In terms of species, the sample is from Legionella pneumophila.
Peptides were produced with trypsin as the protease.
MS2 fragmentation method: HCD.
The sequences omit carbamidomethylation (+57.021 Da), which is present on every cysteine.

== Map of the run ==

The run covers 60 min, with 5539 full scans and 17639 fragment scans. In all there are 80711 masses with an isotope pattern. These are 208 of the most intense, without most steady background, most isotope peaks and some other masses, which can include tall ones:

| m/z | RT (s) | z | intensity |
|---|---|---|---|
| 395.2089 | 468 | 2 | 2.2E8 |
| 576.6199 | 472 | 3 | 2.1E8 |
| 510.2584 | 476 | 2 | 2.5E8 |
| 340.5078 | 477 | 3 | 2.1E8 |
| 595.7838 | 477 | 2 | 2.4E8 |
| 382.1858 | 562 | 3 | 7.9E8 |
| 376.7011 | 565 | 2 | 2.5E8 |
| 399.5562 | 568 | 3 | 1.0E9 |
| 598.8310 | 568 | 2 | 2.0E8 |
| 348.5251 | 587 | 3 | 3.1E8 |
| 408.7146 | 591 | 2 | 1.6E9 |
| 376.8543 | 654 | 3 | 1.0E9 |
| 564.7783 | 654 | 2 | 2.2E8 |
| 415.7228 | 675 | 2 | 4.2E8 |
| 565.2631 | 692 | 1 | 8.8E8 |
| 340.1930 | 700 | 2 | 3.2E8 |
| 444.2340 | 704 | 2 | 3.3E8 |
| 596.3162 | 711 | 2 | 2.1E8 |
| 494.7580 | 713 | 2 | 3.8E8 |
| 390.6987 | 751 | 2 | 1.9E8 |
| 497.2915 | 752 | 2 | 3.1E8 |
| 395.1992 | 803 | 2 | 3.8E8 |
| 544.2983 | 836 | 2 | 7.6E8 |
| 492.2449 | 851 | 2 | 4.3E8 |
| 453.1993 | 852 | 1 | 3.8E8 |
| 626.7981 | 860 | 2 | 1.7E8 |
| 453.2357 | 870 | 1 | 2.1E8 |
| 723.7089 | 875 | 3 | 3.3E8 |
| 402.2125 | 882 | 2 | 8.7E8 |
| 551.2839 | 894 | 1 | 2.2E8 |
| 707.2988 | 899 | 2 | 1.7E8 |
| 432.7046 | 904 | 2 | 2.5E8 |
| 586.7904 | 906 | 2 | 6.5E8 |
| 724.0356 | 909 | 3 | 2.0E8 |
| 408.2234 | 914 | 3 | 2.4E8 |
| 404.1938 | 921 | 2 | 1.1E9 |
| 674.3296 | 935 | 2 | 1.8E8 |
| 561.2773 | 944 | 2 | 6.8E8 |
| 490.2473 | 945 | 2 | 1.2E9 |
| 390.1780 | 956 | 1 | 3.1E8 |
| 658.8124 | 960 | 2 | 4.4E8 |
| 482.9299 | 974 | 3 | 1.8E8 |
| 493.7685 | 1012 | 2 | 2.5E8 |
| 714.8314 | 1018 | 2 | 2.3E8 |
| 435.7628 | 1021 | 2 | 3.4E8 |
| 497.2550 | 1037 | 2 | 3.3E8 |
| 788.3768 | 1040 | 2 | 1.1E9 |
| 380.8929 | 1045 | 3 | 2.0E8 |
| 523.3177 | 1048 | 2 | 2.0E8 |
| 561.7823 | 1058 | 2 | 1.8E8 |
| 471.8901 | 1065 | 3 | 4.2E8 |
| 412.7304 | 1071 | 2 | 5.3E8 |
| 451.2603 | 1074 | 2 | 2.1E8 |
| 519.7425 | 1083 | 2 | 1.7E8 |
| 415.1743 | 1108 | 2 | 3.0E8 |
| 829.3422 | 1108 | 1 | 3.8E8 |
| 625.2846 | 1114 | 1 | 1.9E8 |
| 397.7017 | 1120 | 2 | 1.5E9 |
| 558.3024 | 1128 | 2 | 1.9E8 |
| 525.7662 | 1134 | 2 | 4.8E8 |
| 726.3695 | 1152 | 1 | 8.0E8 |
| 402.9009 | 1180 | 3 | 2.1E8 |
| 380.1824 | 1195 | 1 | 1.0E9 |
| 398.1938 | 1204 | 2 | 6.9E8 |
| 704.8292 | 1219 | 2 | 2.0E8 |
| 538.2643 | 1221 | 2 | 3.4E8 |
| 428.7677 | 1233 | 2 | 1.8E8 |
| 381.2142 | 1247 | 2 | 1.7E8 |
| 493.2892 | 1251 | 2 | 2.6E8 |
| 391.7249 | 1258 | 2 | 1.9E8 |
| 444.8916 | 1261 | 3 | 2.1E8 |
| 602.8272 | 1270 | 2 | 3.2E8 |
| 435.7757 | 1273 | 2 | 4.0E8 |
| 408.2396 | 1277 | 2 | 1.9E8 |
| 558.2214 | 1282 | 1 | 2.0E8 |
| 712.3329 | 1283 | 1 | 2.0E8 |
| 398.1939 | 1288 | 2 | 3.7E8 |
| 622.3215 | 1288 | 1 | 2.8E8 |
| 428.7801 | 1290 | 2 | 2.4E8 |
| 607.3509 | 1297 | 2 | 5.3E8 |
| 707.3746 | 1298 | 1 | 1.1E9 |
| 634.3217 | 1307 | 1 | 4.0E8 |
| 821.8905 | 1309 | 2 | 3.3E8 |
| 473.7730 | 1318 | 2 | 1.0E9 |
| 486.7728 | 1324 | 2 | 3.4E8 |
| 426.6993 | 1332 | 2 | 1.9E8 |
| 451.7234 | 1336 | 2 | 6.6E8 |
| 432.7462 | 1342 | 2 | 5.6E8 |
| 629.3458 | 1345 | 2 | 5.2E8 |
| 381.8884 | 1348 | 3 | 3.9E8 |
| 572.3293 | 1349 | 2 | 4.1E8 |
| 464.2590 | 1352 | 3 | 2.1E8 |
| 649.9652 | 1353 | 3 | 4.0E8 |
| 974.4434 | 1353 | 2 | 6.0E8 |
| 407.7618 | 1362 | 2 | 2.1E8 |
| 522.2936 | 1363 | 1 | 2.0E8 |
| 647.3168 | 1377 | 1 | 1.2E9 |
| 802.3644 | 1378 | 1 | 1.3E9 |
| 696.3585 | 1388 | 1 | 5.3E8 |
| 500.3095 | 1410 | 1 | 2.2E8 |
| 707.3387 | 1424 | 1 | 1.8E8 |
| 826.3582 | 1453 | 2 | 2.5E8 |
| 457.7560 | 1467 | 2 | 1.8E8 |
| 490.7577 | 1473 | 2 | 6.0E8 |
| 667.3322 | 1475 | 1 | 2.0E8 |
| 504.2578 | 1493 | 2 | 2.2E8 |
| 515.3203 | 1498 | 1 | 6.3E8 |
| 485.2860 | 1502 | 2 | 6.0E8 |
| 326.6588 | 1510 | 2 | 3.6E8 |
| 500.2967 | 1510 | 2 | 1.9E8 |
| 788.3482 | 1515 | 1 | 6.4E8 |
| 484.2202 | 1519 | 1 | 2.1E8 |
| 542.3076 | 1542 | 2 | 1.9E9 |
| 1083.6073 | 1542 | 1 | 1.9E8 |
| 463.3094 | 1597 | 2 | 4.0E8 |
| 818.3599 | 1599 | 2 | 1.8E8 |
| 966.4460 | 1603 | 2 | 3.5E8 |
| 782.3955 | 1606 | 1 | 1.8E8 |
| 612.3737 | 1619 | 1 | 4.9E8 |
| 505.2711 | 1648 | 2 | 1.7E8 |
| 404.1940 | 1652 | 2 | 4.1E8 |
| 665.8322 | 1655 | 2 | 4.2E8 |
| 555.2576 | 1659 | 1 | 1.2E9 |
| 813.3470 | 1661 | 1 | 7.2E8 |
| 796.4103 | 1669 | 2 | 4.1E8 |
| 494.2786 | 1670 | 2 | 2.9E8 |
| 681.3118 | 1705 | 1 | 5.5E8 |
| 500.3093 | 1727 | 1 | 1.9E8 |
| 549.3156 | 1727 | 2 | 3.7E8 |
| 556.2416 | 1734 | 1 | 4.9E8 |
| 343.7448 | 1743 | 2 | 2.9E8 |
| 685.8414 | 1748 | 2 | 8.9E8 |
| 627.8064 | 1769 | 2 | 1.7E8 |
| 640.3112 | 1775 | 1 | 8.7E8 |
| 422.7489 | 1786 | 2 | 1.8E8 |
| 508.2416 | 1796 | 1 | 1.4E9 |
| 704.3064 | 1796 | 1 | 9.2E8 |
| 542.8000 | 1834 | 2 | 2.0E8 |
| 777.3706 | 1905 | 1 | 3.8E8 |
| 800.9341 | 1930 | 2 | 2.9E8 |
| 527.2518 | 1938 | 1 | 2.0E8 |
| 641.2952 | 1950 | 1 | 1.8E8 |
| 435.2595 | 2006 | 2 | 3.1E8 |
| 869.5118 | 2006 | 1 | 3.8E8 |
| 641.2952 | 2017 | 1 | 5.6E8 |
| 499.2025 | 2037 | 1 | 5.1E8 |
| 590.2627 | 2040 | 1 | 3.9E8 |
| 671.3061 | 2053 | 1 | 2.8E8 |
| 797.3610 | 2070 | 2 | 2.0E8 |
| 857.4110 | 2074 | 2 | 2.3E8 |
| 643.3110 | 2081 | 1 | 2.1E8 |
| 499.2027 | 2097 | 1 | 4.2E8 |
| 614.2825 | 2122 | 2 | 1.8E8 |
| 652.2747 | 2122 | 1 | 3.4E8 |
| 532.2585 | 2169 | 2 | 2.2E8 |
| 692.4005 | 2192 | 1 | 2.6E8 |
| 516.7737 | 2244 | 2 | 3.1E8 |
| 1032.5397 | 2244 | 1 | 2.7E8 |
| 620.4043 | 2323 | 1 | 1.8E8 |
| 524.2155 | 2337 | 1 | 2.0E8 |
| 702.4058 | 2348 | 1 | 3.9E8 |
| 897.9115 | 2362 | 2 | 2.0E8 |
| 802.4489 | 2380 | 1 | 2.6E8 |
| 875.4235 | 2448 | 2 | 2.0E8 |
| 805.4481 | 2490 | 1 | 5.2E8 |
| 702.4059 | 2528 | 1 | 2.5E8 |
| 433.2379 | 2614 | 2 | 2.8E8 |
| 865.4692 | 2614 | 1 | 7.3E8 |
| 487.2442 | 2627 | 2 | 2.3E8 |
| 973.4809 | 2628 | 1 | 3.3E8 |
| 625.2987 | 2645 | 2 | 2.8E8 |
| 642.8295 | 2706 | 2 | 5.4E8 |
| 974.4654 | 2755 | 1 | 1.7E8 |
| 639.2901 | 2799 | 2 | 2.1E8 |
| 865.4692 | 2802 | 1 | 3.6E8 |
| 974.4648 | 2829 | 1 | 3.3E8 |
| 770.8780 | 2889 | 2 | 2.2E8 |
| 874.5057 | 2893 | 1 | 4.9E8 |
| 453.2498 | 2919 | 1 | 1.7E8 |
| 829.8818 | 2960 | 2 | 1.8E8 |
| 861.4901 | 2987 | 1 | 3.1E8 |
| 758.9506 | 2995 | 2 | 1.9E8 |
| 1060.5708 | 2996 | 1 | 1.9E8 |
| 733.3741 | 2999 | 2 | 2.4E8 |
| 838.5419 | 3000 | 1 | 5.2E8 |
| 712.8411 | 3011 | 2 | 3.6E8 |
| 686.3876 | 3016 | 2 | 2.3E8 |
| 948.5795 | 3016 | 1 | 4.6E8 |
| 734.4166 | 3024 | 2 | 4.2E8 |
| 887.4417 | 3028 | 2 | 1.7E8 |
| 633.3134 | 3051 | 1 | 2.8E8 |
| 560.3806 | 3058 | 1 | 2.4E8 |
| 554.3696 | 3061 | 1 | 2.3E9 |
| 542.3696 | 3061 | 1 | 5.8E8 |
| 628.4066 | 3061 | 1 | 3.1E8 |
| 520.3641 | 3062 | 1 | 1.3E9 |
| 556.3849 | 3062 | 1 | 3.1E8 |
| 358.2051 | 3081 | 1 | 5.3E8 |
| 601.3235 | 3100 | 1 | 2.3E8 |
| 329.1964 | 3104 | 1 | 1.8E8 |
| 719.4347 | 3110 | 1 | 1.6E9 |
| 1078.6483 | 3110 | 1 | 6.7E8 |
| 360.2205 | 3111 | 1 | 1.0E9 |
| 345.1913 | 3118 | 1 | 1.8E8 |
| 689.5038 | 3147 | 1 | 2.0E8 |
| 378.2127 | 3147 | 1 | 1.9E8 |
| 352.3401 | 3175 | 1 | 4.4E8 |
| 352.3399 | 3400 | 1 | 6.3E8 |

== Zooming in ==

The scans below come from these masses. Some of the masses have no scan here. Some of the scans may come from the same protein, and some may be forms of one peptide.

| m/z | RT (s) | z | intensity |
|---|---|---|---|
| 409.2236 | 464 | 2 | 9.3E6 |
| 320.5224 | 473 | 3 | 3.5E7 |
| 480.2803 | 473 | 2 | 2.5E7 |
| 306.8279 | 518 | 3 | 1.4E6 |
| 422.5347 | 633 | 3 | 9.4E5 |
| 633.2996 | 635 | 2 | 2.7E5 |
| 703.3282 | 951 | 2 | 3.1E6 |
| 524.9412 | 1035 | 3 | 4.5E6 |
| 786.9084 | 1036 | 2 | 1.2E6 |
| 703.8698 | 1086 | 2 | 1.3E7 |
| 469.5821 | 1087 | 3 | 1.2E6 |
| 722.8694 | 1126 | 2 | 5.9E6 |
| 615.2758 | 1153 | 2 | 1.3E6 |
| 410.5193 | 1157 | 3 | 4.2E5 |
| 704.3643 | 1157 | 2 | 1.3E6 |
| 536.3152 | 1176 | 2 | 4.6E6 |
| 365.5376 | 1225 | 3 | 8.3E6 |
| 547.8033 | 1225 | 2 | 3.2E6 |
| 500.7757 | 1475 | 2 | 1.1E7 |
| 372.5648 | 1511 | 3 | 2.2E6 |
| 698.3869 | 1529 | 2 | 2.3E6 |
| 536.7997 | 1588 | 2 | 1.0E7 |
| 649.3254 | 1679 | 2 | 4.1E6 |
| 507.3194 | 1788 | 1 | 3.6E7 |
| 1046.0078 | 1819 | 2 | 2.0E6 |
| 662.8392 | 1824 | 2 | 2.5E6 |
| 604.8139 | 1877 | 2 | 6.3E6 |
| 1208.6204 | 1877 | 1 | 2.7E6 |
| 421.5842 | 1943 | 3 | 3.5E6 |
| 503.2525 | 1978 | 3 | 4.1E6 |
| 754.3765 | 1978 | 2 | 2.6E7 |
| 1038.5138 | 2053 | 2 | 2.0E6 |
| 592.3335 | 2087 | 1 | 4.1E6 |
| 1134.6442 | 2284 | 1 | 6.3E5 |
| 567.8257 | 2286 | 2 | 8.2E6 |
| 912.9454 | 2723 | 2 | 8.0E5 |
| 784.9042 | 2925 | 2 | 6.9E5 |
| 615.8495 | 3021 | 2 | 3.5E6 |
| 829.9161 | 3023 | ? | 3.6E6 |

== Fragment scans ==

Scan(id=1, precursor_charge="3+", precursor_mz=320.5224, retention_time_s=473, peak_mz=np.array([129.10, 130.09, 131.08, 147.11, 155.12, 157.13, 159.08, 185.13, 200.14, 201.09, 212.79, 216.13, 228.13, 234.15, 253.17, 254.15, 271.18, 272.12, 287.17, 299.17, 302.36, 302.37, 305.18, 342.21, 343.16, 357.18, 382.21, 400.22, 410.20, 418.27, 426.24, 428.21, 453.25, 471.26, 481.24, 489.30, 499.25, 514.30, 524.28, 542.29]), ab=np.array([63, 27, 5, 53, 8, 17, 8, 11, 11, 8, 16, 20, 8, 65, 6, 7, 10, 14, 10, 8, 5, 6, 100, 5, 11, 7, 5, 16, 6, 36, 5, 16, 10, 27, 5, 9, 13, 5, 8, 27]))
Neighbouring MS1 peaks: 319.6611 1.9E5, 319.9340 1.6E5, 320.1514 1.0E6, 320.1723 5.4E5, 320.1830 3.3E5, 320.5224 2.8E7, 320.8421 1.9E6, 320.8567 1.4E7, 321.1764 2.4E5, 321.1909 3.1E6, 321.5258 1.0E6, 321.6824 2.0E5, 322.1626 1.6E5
What each peak is: 147.11 y1 +K | 234.15 y2 +S | 305.18 y3 +A | 418.27 y4 +I | 489.30 y5 +A | 200.14 b2 +AK | 271.18 b3 +A | 400.22 b4 +E | 471.26 b5 +A | 542.29 b6 +A | 129.10 y1-H2O | 130.09 y1-NH3 | 216.13 y2-H2O | 287.17 y3-H2O | 253.17 b3-H2O | 254.15 b3-NH3 | 382.21 b4-H2O | 453.25 b5-H2O | 524.28 b6-H2O | 514.30 a6 | 131.08 internal AS-CO | 157.13 internal AI-CO | 159.08 internal AS | 185.13 internal AI | 201.09 internal AE | 272.12 internal AEA | 343.16 internal AEAA
Plausible peptides:
#1 AKAEAAIASK | very high
Source protein: ATP synthase epsilon chain (atpC, Q5ZRA2)

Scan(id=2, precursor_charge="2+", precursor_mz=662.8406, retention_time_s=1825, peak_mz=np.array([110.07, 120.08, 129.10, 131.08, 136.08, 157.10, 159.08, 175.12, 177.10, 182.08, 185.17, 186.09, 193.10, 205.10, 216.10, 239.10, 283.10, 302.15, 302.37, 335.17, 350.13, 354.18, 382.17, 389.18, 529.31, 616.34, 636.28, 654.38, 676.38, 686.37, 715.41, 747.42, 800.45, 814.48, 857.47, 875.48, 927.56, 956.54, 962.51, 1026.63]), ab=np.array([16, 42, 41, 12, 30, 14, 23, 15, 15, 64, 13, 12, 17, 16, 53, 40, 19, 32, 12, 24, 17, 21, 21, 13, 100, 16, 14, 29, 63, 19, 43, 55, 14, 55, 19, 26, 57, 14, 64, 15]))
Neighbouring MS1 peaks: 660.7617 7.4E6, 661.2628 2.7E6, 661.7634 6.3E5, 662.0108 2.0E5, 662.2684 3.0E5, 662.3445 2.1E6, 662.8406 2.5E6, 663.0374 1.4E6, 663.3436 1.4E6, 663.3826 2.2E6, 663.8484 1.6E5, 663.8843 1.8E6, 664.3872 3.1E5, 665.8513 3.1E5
What each peak is: 175.12 y1 +R | 529.31 y5 | 676.38 y6 +F | 747.42 y7 +A | 875.48 y8 +Q | 962.51 y9 +S | 159.08 b2 +SA | 216.10 b3 +G | 302.15 y3-NH3 | 131.08 a2 | 177.10 internal GF-CO | 205.10 internal GF | 120.08 immonium F
Plausible peptides:
#1 SAGFSQAFPISGR | very high
Source protein: Chemiosmotic efflux system protein C-like protein (ceaC, Q8RNQ6)
Probably co-isolated: QGNVLVVNVVER [z=2] - 186.09 b2 | 616.34 y5 | 715.41 y6 | 814.48 y7 | 927.56 y8 | 1026.63 y9

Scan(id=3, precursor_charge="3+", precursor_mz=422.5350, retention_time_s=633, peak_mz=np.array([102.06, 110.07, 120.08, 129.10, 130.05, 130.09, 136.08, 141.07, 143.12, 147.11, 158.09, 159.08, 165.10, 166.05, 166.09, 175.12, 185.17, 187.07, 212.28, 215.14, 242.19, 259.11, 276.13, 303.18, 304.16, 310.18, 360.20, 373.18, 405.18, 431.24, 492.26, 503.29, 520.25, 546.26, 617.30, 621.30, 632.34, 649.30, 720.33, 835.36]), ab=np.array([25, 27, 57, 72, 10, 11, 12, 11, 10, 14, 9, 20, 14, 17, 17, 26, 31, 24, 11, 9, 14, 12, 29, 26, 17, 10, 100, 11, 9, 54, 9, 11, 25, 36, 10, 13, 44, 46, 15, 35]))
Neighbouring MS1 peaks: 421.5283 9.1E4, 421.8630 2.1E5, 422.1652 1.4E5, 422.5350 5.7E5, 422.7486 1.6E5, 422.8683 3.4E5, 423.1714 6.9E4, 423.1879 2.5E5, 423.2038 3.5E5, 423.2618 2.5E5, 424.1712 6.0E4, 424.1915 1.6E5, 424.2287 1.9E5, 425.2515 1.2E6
What each peak is: 175.12 y1 +R | 303.18 y3 +GA | 360.20 y4 +G | 431.24 y5 +A | 546.26 y6 +D | 617.30 y7 +A | 373.18 b3 +SRE | 520.25 b4 +F | 649.30 b5 +E | 720.33 b6 +A | 835.36 b7 +D | 158.09 y1-NH3 | 492.26 a4 | 621.30 a5 | 159.08 internal AD-CO | 187.07 internal AD | 102.06 immonium E | 120.08 immonium F
Plausible peptides:
#1 SREFEADAGGAR | very high
Source protein: Protease HtpX (htpX, Q5ZZ31)

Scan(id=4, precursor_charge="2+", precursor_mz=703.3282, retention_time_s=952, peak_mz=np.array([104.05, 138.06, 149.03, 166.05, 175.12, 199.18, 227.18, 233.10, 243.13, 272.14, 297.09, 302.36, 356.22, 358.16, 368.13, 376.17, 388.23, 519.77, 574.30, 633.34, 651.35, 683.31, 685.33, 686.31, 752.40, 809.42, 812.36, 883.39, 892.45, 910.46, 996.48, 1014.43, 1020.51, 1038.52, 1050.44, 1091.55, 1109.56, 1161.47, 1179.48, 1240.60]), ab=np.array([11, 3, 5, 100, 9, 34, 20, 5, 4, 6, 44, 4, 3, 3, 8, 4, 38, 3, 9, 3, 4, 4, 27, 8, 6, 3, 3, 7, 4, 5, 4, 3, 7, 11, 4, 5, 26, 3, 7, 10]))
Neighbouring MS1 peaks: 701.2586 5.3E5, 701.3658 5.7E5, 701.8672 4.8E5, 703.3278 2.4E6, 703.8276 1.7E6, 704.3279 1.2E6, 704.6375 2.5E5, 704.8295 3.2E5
What each peak is: 166.05 y1 +M(ox) | 297.09 y2 +M | 368.13 y3 +A | 1050.44 y10 | 1179.48 y11 +E | 227.18 b2 +IL | 356.22 b3 +E | 651.35 b6 +ASH | 752.40 b7 +T | 809.42 b8 +G | 910.46 b9 +T | 1038.52 b10 +Q | 519.77 b10++ | 1109.56 b11 +A | 1240.60 b12 +M | 233.10 y2-CH4SO | 1161.47 y11-H2O | 633.34 b6-H2O | 892.45 b9-H2O | 1020.51 b10-H2O | 1091.55 b11-H2O | 199.18 a2 | 243.13 internal LE | 104.05 immonium M
Plausible peptides:
#1 ILEASHTGTQAMM(ox) | very high
Source protein: Chemiosmotic efflux system protein C-like protein (ceaC, Q8RNQ6)

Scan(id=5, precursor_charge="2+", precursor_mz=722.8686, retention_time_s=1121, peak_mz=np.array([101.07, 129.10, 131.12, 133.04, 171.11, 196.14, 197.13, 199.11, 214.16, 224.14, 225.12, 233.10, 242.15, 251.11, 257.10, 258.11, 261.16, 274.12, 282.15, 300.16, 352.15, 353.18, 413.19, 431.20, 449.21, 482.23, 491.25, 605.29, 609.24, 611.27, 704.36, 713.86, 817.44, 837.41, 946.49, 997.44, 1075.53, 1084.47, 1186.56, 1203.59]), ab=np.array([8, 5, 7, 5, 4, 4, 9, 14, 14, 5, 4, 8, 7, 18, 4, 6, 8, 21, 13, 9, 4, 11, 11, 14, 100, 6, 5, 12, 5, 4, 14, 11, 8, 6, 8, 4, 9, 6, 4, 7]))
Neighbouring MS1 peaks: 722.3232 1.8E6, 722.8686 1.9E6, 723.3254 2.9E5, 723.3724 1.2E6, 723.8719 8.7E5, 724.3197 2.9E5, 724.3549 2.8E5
What each peak is: 261.16 y2 +NK | 491.25 y4 +TE | 605.29 y5 +N | 704.36 y6 +V | 817.44 y7 +I | 946.49 y8 +E | 1075.53 y9 +E | 1203.59 y10 +Q | 242.15 b2 +QL | 129.10 y1-H2O | 1186.56 y10-NH3 | 224.14 b2-H2O | 225.12 b2-NH3 | 353.18 b3-NH3 | 482.23 b4-NH3 | 611.27 b5-NH3 | 101.07 a1 | 214.16 a2 | 713.86 precursor-H2O++
Plausible peptides:
#1 QLQEEIVNTENK | very high
Source protein: LemA family protein (JBJ86_13905, A0A128R0K6)

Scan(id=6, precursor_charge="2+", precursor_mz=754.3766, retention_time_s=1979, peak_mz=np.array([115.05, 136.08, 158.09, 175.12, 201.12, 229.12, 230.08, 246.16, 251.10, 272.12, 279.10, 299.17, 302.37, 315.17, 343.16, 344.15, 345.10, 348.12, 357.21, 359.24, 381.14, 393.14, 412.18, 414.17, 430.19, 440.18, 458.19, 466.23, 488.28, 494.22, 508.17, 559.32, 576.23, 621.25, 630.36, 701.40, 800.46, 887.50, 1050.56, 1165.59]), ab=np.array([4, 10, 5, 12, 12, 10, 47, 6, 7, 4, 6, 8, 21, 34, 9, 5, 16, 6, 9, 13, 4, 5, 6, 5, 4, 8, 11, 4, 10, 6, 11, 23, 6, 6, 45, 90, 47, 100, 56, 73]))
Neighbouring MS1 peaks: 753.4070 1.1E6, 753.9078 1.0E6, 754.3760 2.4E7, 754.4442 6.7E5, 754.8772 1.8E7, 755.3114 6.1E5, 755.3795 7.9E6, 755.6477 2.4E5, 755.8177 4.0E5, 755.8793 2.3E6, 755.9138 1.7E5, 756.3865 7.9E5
What each peak is: 175.12 y1 +R | 246.16 y2 +A | 359.24 y3 +L | 488.28 y4 +E | 559.32 y5 +A | 630.36 y6 +A | 701.40 y7 +A | 800.46 y8 +V | 887.50 y9 +S | 1050.56 y10 +Y | 1165.59 y11 +D | 115.05 b2 +GG | 230.08 b3 +D | 343.16 b4 +I | 458.19 b5 +D | 621.25 b6 +Y | 158.09 y1-NH3 | 440.18 b5-H2O | 315.17 a4 | 430.19 a5 | 201.12 internal DI-CO | 229.12 internal DI | 251.10 internal YS | 272.12 internal AAE | 279.10 internal DY | 344.15 internal DID | 136.08 immonium Y
Plausible peptides:
#1 GGDIDYSVAAAELAR | very high
Source protein: ATP synthase epsilon chain (atpC, Q5ZRA2)

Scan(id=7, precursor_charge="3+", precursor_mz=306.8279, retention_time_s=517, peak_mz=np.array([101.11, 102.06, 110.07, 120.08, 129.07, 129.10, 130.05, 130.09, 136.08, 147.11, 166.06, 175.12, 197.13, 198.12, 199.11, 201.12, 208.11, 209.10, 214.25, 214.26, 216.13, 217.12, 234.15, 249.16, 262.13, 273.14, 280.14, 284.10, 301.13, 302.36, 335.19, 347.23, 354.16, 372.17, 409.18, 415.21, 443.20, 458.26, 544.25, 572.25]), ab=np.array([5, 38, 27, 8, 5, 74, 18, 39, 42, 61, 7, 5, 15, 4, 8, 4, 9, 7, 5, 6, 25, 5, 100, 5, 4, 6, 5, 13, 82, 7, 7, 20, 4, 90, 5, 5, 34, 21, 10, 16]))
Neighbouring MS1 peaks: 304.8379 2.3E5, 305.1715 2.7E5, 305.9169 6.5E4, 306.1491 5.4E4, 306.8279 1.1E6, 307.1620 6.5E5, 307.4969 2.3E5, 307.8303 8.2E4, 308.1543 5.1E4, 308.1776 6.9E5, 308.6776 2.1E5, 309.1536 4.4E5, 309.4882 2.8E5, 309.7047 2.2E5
What each peak is: 147.11 y1 +K | 234.15 y2 +S | 347.23 y3 +I | 301.13 b2 +YH | 372.17 b3 +A | 443.20 b4 +A | 572.25 b5 +E | 129.10 y1-H2O | 130.09 y1-NH3 | 216.13 y2-H2O | 217.12 y2-NH3 | 458.26 y4-H2O | 354.16 b3-H2O | 273.14 a2 | 415.21 a4 | 544.25 a5 | 201.12 internal IS | 209.10 internal HA | 280.14 internal HAA | 409.18 internal HAAE | 101.11 immonium K | 102.06 immonium E | 110.07 immonium H | 136.08 immonium Y
Plausible peptides:
#1 YHAAEISK | very high
Source protein: Chemiosmotic efflux system protein C-like protein (ceaC, Q8RNQ6)

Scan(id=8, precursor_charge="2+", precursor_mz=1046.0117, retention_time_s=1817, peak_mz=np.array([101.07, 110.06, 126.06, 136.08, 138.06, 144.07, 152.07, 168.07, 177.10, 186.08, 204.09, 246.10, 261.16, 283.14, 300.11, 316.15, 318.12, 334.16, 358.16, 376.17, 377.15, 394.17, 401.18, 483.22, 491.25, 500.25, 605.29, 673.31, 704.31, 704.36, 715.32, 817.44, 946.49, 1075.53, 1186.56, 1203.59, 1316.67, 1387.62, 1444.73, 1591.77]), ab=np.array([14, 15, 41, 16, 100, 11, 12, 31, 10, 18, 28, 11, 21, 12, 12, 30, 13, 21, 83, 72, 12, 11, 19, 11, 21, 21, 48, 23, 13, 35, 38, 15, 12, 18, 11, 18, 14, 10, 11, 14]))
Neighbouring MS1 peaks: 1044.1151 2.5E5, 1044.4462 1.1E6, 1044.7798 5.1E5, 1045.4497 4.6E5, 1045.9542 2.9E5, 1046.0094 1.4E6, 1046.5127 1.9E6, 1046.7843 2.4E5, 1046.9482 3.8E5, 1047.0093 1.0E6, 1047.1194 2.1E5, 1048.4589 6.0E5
Relative to scan 5, this peptide measures about 646.29 Da heavier. Shared peaks include that scan's y2, y4, y5, y6, y7, y8, y9 and y10.
What each peak is: 261.16 y2 +NK | 491.25 y4 +TE | 605.29 y5 +N | 704.36 y6 +V | 817.44 y7 +I | 946.49 y8 +E | 1075.53 y9 +E | 1203.59 y10 +Q | 1316.67 y11 +L | 1444.73 y12 +Q | 1591.77 y13 +M(ox) | 401.18 b4 | 500.25 b5 +V | 1186.56 y10-NH3 | 483.22 b5-NH3 | 101.07 immonium Q
Plausible peptides:
#1 ASQNVM(ox)QLQEEIVNTENK | very high
Source protein: LemA family protein (JBJ86_13905, A0A128R0K6)

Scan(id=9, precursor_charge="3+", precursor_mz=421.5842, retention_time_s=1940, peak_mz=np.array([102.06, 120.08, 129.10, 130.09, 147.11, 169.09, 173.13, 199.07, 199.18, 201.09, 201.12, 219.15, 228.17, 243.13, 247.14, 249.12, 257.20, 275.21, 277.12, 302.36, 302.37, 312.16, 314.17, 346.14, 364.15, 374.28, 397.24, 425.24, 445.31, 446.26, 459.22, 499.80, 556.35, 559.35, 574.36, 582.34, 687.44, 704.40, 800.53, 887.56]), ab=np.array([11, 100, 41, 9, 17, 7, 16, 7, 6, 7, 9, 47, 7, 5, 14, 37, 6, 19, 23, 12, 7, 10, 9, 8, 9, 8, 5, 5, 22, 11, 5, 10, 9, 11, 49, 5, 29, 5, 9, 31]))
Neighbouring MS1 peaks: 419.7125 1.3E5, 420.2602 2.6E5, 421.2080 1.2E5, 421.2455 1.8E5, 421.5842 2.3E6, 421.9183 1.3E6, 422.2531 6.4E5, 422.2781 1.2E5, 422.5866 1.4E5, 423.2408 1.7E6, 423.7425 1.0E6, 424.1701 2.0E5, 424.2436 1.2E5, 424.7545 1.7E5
What each peak is: 147.11 y1 +K | 275.21 y2 +K | 374.28 y3 +V | 445.31 y4 +A | 574.36 y5 +E | 687.44 y6 +I | 800.53 y7 +L | 887.56 y8 +S | 582.34 y10++ +FE | 247.14 b2 +VF | 129.10 y1-H2O | 130.09 y1-NH3 | 257.20 y2-H2O | 556.35 y5-H2O | 499.80 y9-H2O++ | 219.15 a2 | 173.13 internal SL-CO | 201.09 internal EA | 201.12 internal SL | 228.17 internal VK | 243.13 internal IE | 249.12 internal FE-CO | 277.12 internal FE | 314.17 internal IEA | 346.14 internal FES-H2O | 364.15 internal FES | 102.06 immonium E | 120.08 immonium F
Plausible peptides:
#1 VFESLIEAVKK | very high
Source protein: LemA family protein (JBJ86_13905, A0A128R0K6)

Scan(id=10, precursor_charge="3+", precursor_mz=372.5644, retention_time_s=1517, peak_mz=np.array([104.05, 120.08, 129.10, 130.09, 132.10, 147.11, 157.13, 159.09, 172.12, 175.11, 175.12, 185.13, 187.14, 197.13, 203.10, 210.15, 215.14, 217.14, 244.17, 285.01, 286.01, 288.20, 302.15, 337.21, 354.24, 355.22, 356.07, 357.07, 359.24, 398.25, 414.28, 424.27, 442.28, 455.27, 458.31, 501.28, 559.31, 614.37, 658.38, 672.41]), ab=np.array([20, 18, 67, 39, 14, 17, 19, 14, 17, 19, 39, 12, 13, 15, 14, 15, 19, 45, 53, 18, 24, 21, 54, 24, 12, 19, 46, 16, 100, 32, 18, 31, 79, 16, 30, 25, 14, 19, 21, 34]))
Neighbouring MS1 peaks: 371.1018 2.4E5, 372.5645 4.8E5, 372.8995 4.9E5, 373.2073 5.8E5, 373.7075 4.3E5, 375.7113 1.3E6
What each peak is: 175.12 y1 +R | 288.20 y2 +L | 359.24 y3 +A | 458.31 y4 +V | 672.41 y6 +DV | 203.10 b2 +TT | 559.31 b5 +LKD | 658.38 b6 +V | 175.11 a2
Plausible peptides:
#1 TTLKDVVALR | very high
Source protein: LemA family protein (JBJ86_13905, A0A128R0K6)

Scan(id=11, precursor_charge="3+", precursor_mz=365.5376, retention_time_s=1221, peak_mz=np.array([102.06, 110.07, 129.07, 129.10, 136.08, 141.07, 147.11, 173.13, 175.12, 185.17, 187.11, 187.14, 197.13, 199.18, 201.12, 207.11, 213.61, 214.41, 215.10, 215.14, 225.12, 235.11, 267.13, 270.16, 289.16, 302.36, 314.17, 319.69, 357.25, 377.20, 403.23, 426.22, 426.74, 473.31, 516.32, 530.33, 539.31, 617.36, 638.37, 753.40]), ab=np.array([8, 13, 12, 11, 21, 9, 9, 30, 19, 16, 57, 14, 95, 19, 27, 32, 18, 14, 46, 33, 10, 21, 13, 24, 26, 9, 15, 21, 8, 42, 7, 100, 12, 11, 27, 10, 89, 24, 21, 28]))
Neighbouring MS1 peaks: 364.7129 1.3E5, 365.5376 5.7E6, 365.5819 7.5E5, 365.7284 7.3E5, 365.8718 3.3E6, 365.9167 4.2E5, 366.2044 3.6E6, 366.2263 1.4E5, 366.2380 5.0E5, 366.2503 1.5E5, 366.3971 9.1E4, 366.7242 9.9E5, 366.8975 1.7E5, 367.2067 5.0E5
What each peak is: 175.12 y1 +R | 289.16 y2 +N | 426.22 y3 +H | 213.61 y3++ | 539.31 y4 +I | 270.16 y4++ | 638.37 y5 +V | 319.69 y5++ | 753.40 y6 +D | 377.20 y6++ | 426.74 y7++ +V | 225.12 b2-H2O | 102.06 a1 | 215.14 a2 | 187.11 internal VD-CO | 215.10 internal VD | 314.17 internal VDV | 110.07 immonium H
Plausible peptides:
#1 ELVDVIHNR | very high
Source protein: Chemiosmotic efflux system protein C-like protein (ceaC, Q8RNQ6)

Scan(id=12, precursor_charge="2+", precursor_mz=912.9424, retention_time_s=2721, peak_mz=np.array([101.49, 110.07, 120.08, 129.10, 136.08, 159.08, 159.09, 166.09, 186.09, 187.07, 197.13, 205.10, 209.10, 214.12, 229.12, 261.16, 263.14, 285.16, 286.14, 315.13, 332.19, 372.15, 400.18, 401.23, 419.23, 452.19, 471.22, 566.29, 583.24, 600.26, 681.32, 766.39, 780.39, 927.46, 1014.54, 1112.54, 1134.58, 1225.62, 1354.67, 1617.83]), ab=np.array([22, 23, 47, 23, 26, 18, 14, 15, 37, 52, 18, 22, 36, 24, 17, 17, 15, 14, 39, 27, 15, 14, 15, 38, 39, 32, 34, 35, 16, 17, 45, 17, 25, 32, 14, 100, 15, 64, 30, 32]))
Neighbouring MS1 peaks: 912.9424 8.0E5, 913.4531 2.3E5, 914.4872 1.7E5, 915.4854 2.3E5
What each peak is: nothing assigned
Plausible peptides: no peptide assigned

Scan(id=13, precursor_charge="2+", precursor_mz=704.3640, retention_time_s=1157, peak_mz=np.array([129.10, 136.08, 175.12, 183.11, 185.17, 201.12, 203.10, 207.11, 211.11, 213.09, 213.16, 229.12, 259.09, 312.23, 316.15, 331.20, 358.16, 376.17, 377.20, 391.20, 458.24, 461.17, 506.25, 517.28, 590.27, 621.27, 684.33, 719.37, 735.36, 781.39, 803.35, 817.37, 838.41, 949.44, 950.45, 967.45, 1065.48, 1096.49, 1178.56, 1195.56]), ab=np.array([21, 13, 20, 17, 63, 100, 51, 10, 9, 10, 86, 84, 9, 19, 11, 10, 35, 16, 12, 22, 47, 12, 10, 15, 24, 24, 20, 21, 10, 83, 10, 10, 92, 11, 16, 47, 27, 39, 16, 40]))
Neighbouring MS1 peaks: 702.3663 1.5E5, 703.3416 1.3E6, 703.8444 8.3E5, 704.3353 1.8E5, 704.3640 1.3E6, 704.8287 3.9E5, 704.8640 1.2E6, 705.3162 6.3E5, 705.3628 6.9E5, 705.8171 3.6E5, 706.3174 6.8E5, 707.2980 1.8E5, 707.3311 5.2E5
What each peak is: 175.12 y1 +R | 458.24 y4 +PAD | 684.33 y6 +PQ(deam) | 781.39 y7 +P | 391.20 y7++ | 838.41 y8 +G | 967.45 y9 +E | 1096.49 y10 +E | 1195.56 y11 +V | 213.16 b2 +IV | 312.23 b3 +V | 949.44 y9-H2O | 185.17 a2 | 201.12 internal VE-CO | 211.11 internal VE-H2O | 229.12 internal VE | 259.09 internal EE | 358.16 internal VEE
Plausible peptides:
#1 IVVEEGPPQ(deam)PADR | very high
Source protein: Chemiosmotic efflux system protein C-like protein (ceaC, Q8RNQ6)

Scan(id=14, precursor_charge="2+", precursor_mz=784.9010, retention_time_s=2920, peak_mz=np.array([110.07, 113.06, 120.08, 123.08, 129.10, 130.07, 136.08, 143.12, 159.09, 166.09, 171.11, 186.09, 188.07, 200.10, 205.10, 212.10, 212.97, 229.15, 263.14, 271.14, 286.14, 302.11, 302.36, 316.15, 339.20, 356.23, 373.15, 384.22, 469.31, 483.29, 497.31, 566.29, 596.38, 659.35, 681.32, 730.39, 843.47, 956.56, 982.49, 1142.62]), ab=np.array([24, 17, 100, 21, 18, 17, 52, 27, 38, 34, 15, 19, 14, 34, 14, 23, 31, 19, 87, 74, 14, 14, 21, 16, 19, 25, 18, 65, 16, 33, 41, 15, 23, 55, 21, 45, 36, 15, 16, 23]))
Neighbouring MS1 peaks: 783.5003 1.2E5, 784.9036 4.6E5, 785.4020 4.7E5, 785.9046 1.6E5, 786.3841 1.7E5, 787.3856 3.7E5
What each peak is: nothing assigned
Plausible peptides: unassigned

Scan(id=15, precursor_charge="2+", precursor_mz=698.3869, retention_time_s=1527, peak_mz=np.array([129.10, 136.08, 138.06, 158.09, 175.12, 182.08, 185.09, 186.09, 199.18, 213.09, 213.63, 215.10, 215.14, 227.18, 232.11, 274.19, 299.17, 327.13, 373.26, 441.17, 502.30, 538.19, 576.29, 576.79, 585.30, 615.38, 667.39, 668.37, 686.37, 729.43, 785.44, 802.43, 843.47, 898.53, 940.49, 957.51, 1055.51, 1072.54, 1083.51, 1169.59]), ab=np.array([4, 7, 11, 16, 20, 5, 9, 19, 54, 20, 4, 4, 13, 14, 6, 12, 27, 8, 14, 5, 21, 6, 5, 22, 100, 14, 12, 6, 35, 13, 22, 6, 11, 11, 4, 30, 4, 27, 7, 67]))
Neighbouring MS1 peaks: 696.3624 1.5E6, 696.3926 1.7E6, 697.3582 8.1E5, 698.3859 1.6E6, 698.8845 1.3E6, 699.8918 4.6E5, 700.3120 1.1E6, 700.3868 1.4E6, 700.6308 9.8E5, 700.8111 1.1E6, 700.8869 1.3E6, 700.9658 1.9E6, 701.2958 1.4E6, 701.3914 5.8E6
What each peak is: 175.12 y1 +R | 274.19 y2 +V | 373.26 y3 +V | 502.30 y4 +E | 615.38 y5 +L | 729.43 y6 +N | 843.47 y7 +N | 957.51 y8 +N | 1072.54 y9 +D | 1169.59 y10 +P | 585.30 y10++ | 227.18 b2 +II | 158.09 y1-NH3 | 940.49 y8-NH3 | 1055.51 y9-NH3 | 576.29 y10-H2O++ | 576.79 y10-NH3++ | 199.18 a2 | 185.09 internal PD-CO | 213.09 internal PD | 327.13 internal PDN | 441.17 internal PDNN
Plausible peptides:
#1 IIPDNNNLEVVR | very high
Source protein: Electron transfer flavoprotein subunit beta (JBJ86_05305, A0AAP8XYQ8)

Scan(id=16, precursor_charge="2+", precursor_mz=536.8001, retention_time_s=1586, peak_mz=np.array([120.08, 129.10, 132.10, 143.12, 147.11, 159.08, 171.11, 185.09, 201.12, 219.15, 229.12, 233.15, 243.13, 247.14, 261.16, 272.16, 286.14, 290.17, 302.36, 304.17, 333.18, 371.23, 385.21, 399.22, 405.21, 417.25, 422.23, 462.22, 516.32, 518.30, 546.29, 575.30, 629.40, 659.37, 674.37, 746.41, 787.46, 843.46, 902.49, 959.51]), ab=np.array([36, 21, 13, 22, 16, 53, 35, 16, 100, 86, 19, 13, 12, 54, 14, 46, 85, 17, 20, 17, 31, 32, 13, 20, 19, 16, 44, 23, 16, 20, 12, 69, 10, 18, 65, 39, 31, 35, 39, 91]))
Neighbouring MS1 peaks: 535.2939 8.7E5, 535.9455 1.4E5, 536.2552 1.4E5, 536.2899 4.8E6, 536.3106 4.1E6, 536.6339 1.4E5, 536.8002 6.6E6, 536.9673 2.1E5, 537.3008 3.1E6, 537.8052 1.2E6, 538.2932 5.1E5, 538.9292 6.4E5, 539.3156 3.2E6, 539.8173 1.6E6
What each peak is: 147.11 y1 +K | 333.18 y3 +GE | 462.22 y4 +E | 575.30 y5 +L | 674.37 y6 +V | 787.46 y7 +L | 902.49 y8 +D | 959.51 y9 +G | 171.11 b2 +LG | 286.14 b3 +D | 399.22 b4 +L | 129.10 y1-H2O | 143.12 a2 | 371.23 a4 | 385.21 internal GDLV
Plausible peptides:
#1 LGDLVLEGEK | very high
Source protein: Energy-dependent translational throttle protein EttA (ettA, A0A378K2R6)

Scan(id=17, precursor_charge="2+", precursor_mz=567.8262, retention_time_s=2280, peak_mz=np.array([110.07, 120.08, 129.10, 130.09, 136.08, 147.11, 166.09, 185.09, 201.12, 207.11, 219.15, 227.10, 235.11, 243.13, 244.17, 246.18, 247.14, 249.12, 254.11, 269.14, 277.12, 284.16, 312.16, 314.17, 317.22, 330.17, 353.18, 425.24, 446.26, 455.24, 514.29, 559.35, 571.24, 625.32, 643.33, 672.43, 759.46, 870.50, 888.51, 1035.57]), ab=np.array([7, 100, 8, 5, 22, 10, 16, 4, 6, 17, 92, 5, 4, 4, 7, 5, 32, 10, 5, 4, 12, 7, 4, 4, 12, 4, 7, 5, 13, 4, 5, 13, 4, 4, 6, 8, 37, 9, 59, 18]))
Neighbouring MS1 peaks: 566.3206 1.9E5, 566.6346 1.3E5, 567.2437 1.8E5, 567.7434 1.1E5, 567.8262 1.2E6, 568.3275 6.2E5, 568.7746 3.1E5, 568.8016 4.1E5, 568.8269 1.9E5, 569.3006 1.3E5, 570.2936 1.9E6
Against scan 9, the neutral mass is about 128.09 Da lighter. Shared peaks include that scan's b2 and y1. Moved by the same mass: that scan's y3 to 246.18 (y2 here), y4 to 317.22 (y3 here), y5 to 446.26 (y4 here), y6 to 559.35 (y5 here), y7 to 672.43 (y6 here).
What each peak is: 147.11 y1 +K | 246.18 y2 +V | 317.22 y3 +A | 446.26 y4 +E | 559.35 y5 +I | 672.43 y6 +L | 759.46 y7 +S | 888.51 y8 +E | 1035.57 y9 +F | 247.14 b2 +VF | 129.10 y1-H2O | 130.09 y1-NH3 | 870.50 y8-H2O | 219.15 a2 | 201.12 internal SL | 243.13 internal IE | 249.12 internal FE-CO | 277.12 internal FE | 312.16 internal ESL-H2O | 314.17 internal IEA | 330.17 internal ESL | 120.08 immonium F
Plausible peptides:
#1 VFESLIEAVK | very high
Source protein: LemA family protein (JBJ86_13905, A0A128R0K6)

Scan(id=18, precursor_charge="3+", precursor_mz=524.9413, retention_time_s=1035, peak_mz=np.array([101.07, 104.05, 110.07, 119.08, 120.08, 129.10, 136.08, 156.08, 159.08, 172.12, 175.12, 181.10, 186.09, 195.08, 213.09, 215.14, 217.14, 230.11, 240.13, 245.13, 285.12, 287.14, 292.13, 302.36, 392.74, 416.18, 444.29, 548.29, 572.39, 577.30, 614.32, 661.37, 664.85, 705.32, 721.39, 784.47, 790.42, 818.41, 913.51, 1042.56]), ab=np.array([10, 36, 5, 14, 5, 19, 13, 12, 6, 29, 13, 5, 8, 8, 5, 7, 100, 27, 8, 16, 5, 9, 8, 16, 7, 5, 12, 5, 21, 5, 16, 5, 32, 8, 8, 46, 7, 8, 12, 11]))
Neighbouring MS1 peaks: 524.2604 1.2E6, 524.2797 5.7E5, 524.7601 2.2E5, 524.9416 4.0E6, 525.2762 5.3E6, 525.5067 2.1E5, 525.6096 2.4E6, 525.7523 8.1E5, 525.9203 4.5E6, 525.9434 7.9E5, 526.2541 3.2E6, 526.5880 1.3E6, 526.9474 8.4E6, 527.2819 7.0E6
What each peak is: 175.12 y1 +R | 444.29 y4 +GVI | 572.39 y5 +K | 784.47 y7 +PD | 392.74 y7++ | 913.51 y8 +E | 1042.56 y9 +E | 614.32 y11++ +GQ | 664.85 y12++ +T | 721.39 y13++ +L | 245.13 b2 +ML | 577.30 y10-NH3++ | 217.14 a2 | 159.08 internal TG | 186.09 internal GQ | 213.09 internal PD | 215.14 internal LT | 287.14 internal TGQ | 416.18 internal TGQE | 101.07 immonium Q | 104.05 immonium M
Plausible peptides:
#1 MLTGQEEPDKGVIR | very high
Source protein: Energy-dependent translational throttle protein EttA (ettA, A0A378K2R6)

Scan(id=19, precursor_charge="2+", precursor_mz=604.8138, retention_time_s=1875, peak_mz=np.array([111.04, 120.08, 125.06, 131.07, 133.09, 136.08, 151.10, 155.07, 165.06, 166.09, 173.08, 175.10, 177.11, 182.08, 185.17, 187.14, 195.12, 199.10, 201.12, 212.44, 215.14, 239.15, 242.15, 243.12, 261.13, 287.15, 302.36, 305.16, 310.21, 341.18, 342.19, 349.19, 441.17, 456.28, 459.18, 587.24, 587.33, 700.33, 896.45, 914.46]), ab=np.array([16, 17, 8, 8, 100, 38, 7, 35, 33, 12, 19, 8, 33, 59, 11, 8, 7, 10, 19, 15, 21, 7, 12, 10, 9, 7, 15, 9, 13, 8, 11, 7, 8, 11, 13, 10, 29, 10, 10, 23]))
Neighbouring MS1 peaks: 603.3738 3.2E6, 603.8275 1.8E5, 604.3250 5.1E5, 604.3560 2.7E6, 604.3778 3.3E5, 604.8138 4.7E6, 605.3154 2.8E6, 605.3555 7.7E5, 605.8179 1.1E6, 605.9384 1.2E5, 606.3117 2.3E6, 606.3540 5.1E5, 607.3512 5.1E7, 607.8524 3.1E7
What each peak is: 182.08 y1 +Y | 215.14 b2 +IT | 456.28 b4 +LQ | 914.46 b9 | 310.21 b3-H2O | 896.45 b9-H2O | 187.14 a2 | 136.08 immonium Y
Plausible peptides:
#1 ITLQGGTQDIY | high
Source protein: ATP synthase epsilon chain (atpC, Q5ZRA2)

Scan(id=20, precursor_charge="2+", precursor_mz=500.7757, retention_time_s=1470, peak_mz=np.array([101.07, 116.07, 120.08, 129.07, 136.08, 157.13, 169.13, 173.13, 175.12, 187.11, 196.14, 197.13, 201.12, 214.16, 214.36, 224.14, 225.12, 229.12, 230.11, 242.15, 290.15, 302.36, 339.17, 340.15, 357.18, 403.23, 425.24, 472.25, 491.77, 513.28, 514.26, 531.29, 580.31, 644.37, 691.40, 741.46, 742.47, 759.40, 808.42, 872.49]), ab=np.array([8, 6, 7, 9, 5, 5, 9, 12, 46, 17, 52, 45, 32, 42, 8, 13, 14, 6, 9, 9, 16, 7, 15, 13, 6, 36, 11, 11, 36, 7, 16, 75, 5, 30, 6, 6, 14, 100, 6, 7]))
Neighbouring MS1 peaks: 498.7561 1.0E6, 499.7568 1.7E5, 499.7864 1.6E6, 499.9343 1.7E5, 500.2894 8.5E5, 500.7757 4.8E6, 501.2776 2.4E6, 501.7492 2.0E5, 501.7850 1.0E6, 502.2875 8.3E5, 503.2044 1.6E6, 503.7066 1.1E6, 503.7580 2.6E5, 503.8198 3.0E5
What each peak is: 175.12 y1 +R | 290.15 y2 +D | 403.23 y3 +L | 531.29 y4 +Q | 644.37 y5 +I | 759.40 y6 +D | 872.49 y7 +I | 242.15 b2 +QI | 357.18 b3 +D | 513.28 y4-H2O | 514.26 y4-NH3 | 224.14 b2-H2O | 225.12 b2-NH3 | 339.17 b3-H2O | 340.15 b3-NH3 | 580.31 b5-H2O | 808.42 b7-H2O | 101.07 a1 | 214.16 a2 | 491.77 precursor-H2O++ | 201.12 internal ID-CO | 229.12 internal ID
Plausible peptides:
#1 QIDIQLDR | very high
Source protein: LemA family protein (JBJ86_13905, A0A128R0K6)

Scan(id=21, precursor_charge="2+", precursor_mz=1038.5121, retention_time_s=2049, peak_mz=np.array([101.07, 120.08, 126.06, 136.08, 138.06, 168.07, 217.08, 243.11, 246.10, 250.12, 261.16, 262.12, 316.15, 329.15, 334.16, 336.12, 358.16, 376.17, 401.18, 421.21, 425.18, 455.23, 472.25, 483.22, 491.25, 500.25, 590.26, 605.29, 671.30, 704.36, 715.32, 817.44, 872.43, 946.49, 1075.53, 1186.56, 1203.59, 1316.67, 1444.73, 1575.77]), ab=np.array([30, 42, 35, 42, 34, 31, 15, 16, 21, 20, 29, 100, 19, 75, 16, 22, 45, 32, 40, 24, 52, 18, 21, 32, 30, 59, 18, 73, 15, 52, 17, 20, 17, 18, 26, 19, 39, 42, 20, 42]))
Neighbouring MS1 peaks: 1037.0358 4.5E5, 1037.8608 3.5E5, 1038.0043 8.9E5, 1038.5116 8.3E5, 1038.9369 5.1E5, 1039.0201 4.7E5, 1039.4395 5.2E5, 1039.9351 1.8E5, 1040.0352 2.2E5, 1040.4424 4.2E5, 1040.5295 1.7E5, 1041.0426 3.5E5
What each peak is: 261.16 y2 +NK | 491.25 y4 +TE | 605.29 y5 +N | 704.36 y6 +V | 817.44 y7 +I | 946.49 y8 +E | 1075.53 y9 +E | 1203.59 y10 +Q | 1316.67 y11 +L | 1444.73 y12 +Q | 1575.77 y13 +M | 401.18 b4 | 500.25 b5 +V | 872.43 b8 +MQL | 1186.56 y10-NH3 | 483.22 b5-NH3 | 472.25 a5 | 243.11 internal QN | 101.07 immonium Q
Plausible peptides:
#1 ASQNVMQLQEEIVNTENK selected as M+1 | very high
Source protein: LemA family protein (JBJ86_13905, A0A128R0K6)

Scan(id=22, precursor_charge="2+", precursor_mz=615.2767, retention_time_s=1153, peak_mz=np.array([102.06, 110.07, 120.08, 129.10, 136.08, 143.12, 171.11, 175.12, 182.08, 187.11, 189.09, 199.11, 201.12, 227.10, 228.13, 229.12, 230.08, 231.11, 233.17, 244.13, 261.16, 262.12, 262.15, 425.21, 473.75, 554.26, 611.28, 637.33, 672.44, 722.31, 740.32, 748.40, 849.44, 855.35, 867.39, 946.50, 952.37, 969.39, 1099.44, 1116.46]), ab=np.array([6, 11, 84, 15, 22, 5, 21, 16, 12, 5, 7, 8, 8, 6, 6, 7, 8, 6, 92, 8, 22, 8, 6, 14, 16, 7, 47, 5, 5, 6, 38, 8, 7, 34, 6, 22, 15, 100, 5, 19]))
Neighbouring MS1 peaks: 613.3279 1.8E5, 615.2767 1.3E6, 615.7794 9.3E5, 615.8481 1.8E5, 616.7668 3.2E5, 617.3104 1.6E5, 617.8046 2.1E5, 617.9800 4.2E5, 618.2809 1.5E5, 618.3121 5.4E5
What each peak is: 175.12 y1 +R | 262.15 y2 +S | 425.21 y3 +Y | 554.26 y4 +E | 611.28 y5 +G | 740.32 y6 +E | 855.35 y7 +D | 969.39 y8 +N | 1116.46 y9 +F | 261.16 b2 +LF | 722.31 y6-H2O | 952.37 y8-NH3 | 1099.44 y9-NH3 | 233.17 a2 | 230.08 internal ND | 262.12 internal FN | 102.06 immonium E | 120.08 immonium F | 136.08 immonium Y
Plausible peptides:
#1 LFNDEGEYSR | very high
Source protein: a variant or close relative of Chemiosmotic efflux system protein C-like protein (ceaC, Q8RNQ6)

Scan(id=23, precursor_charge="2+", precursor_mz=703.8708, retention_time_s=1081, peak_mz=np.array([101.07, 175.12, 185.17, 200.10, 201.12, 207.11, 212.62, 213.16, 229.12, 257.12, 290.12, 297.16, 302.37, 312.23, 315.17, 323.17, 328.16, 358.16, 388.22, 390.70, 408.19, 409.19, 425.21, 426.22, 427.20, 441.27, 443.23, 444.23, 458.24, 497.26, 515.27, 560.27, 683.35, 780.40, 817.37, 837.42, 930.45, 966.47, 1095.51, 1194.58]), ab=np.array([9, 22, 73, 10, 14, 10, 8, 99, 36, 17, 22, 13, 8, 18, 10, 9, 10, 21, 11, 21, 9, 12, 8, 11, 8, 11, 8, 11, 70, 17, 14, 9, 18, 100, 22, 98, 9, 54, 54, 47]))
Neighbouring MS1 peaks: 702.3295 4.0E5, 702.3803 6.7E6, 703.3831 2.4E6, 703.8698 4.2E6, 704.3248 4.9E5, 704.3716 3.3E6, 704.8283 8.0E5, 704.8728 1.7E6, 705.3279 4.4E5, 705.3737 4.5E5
Relative to scan 13, the neutral mass is about 0.99 Da lighter. Shared peaks include that scan's b2, b3, y1 and y4. Moved by the same mass, divided by the ion's charge: scan 13's y6 to 683.35, y7 to 780.40, y7++ to 390.70, y8 to 837.42, y9 to 966.47.
What each peak is: 175.12 y1 +R | 458.24 y4 +PAD | 683.35 y6 +PQ | 780.40 y7 +P | 390.70 y7++ | 837.42 y8 +G | 966.47 y9 +E | 1095.51 y10 +E | 1194.58 y11 +V | 213.16 b2 +IV | 312.23 b3 +V | 441.27 b4 +E | 185.17 a2 | 201.12 internal VE-CO | 229.12 internal VE | 297.16 internal QPA | 323.17 internal PPQ | 358.16 internal VEE | 101.07 immonium Q
Plausible peptides:
#1 IVVEEGPPQPADR | very high
Source protein: Chemiosmotic efflux system protein C-like protein (ceaC, Q8RNQ6)

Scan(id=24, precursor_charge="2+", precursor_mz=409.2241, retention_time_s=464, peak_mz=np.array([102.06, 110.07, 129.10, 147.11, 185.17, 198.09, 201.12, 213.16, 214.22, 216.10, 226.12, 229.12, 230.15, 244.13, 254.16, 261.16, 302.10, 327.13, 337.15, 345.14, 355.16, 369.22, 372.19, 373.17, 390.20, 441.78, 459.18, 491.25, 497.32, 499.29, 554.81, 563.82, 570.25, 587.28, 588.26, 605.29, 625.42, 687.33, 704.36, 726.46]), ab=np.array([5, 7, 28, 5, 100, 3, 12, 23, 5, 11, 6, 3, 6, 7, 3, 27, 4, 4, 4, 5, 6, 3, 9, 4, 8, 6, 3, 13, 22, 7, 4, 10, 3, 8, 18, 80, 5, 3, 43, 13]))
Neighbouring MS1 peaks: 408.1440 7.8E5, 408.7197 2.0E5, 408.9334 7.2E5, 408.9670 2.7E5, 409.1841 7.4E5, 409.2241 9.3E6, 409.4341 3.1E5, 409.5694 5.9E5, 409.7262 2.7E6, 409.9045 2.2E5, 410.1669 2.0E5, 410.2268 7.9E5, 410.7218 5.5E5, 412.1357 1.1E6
Compared with scan 5, this peptide measures about 627.29 Da lighter. Recurring here: scan 5's y2, y4, y5 and y6.
What each peak is: 147.11 y1 +K | 261.16 y2 +N | 390.20 y3 +E | 491.25 y4 +T | 605.29 y5 +N | 704.36 y6 +V | 213.16 b2 +IV | 129.10 y1-H2O | 244.13 y2-NH3 | 372.19 y3-H2O | 373.17 y3-NH3 | 587.28 y5-H2O | 588.26 y5-NH3 | 687.33 y6-NH3 | 185.17 a2 | 198.09 internal NT-H2O | 216.10 internal NT | 327.13 internal NTE-H2O | 345.14 internal NTE | 459.18 internal NTEN | 102.06 immonium E
Plausible peptides:
#1 IVNTENK | very high
Source protein: LemA family protein (JBJ86_13905, A0A128R0K6)

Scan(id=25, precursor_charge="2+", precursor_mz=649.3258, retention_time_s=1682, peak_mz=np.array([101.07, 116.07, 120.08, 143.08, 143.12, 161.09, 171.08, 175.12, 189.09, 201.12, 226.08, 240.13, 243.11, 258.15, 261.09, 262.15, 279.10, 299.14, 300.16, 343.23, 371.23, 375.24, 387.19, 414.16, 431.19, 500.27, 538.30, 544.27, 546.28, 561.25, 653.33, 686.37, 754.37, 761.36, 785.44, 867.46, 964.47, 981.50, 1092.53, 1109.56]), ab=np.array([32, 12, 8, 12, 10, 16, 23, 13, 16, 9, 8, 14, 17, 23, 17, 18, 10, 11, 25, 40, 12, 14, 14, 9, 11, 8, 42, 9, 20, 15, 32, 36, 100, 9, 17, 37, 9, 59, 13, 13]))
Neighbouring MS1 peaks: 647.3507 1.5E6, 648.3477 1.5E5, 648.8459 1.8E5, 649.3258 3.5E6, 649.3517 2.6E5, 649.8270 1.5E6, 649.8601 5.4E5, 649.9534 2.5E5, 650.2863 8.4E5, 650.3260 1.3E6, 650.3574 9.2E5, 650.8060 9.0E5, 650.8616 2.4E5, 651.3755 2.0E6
What each peak is: 175.12 y1 +R | 262.15 y2 +S | 375.24 y3 +L | 538.30 y4 +Y | 653.33 y5 +D | 754.37 y6 +T | 867.46 y7 +L | 981.50 y8 +N | 1109.56 y9 +Q | 189.09 b2 +ST | 431.19 b4 +QN | 544.27 b5 +L | 964.47 y8-NH3 | 1092.53 y9-NH3 | 546.28 y9-H2O++ | 171.08 b2-H2O | 299.14 b3-H2O | 414.16 b4-NH3 | 161.09 a2 | 201.12 internal LS | 243.11 internal QN | 101.07 immonium Q
Plausible peptides:
#1 STQNLTDYLSR | very high
Source protein: MCE family protein (JBJ86_07125, A0A2S6FC29)

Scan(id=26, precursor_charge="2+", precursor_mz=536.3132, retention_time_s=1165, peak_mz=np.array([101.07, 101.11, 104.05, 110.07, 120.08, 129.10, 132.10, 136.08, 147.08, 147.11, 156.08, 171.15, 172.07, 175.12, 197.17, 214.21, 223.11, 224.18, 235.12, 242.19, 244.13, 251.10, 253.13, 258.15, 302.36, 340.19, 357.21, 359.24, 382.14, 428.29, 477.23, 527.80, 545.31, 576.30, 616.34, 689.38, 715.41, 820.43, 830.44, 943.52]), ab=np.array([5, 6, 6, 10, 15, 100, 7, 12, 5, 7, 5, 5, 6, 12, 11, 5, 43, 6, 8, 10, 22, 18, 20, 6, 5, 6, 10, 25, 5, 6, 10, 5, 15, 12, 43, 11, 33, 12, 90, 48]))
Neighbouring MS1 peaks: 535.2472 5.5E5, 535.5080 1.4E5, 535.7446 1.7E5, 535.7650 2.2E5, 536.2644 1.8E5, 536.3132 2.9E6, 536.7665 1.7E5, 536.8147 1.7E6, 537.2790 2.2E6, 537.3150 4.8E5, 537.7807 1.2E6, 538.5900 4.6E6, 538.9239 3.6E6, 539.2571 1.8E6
What each peak is: 175.12 y1 +R | 359.24 y3 +AL | 545.31 y5 +AD | 616.34 y6 +A | 715.41 y7 +V | 830.44 y8 +D | 943.52 y9 +L | 242.19 b2 +KL | 357.21 b3 +D | 224.18 b2-H2O | 340.19 b3-NH3 | 101.11 a1 | 527.80 precursor-NH3++
Plausible peptides:
#1 KLDVAADALR | very high
Source protein: Energy-dependent translational throttle protein EttA (ettA, A0A378K2R6)

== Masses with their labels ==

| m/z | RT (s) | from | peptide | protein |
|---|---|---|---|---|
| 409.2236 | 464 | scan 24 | IVNTENK | LemA family protein (A0A128R0K6) |
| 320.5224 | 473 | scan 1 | AKAEAAIASK | atpC |
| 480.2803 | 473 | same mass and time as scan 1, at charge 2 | AKAEAAIASK | atpC |
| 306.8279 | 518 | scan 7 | YHAAEISK | ceaC |
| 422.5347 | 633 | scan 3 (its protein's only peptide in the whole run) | SREFEADAGGAR | htpX (rests on one peptide) |
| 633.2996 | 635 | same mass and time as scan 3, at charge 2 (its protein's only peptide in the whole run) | SREFEADAGGAR | htpX (rests on one peptide) |
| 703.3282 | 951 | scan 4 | ILEASHTGTQAMM(ox) | ceaC |
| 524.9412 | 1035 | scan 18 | MLTGQEEPDKGVIR | ettA |
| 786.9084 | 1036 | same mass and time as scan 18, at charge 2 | MLTGQEEPDKGVIR | ettA |
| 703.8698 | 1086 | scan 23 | IVVEEGPPQPADR | ceaC |
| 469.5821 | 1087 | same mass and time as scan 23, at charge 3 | IVVEEGPPQPADR | ceaC |
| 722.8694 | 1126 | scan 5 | QLQEEIVNTENK | LemA family protein (A0A128R0K6) |
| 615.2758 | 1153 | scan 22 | LFNDEGEYSR | a variant or close relative of ceaC |
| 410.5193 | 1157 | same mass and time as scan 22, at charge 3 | LFNDEGEYSR | a variant or close relative of ceaC |
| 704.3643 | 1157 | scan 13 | IVVEEGPPQ(deam)PADR | ceaC |
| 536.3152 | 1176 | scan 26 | KLDVAADALR | ettA |
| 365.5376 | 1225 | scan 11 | ELVDVIHNR | ceaC |
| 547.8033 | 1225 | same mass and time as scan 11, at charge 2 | ELVDVIHNR | ceaC |
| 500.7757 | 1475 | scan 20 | QIDIQLDR | LemA family protein (A0A128R0K6) |
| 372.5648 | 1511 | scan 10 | TTLKDVVALR | LemA family protein (A0A128R0K6) |
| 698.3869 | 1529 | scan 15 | IIPDNNNLEVVR | Electron transfer flavoprotein subunit beta (A0AAP8XYQ8) |
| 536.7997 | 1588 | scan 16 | LGDLVLEGEK | ettA |
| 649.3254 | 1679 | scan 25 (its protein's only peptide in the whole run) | STQNLTDYLSR | MCE family protein (A0A2S6FC29) (rests on one peptide) |
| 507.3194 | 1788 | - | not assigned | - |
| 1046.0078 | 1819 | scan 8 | ASQNVM(ox)QLQEEIVNTENK | LemA family protein (A0A128R0K6) |
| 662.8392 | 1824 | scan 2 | SAGFSQAFPISGR | ceaC |
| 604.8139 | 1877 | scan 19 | ITLQGGTQDIY | atpC |
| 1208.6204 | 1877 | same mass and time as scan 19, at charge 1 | ITLQGGTQDIY | atpC |
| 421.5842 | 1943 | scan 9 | VFESLIEAVKK | LemA family protein (A0A128R0K6) |
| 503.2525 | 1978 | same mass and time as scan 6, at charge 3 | GGDIDYSVAAAELAR | atpC |
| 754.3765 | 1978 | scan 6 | GGDIDYSVAAAELAR | atpC |
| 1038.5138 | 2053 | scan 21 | ASQNVMQLQEEIVNTENK selected as M+1 | LemA family protein (A0A128R0K6) |
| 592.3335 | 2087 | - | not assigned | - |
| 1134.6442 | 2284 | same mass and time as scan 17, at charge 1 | VFESLIEAVK | LemA family protein (A0A128R0K6) |
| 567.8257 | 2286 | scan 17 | VFESLIEAVK | LemA family protein (A0A128R0K6) |
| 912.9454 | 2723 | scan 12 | not assigned | - |
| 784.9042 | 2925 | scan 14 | not assigned | - |
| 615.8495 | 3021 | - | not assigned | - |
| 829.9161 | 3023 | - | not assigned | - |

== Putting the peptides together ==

- Scans 1, 6 and 19: 3 peptides of ATP synthase epsilon chain (atpC, Q5ZRA2). These scans cover residues 53-63 and 100-124 of its 140 residues.
- Scans 2, 4, 7, 11, 13, 22 and 23: 6 peptides of Chemiosmotic efflux system protein C-like protein (ceaC, Q8RNQ6) or of its close relatives.
- Scans 5, 8, 9, 10, 17, 20, 21 and 24: 7 peptides of LemA family protein (JBJ86_13905, A0A128R0K6). These scans cover residues 39-46, 50-60, 67-76 and 117-134 of its 193 residues.
- Scans 16, 18 and 26: 3 peptides of Energy-dependent translational throttle protein EttA (ettA, A0A378K2R6). These scans cover residues 145-154, 321-330 and 370-383 of its 557 residues.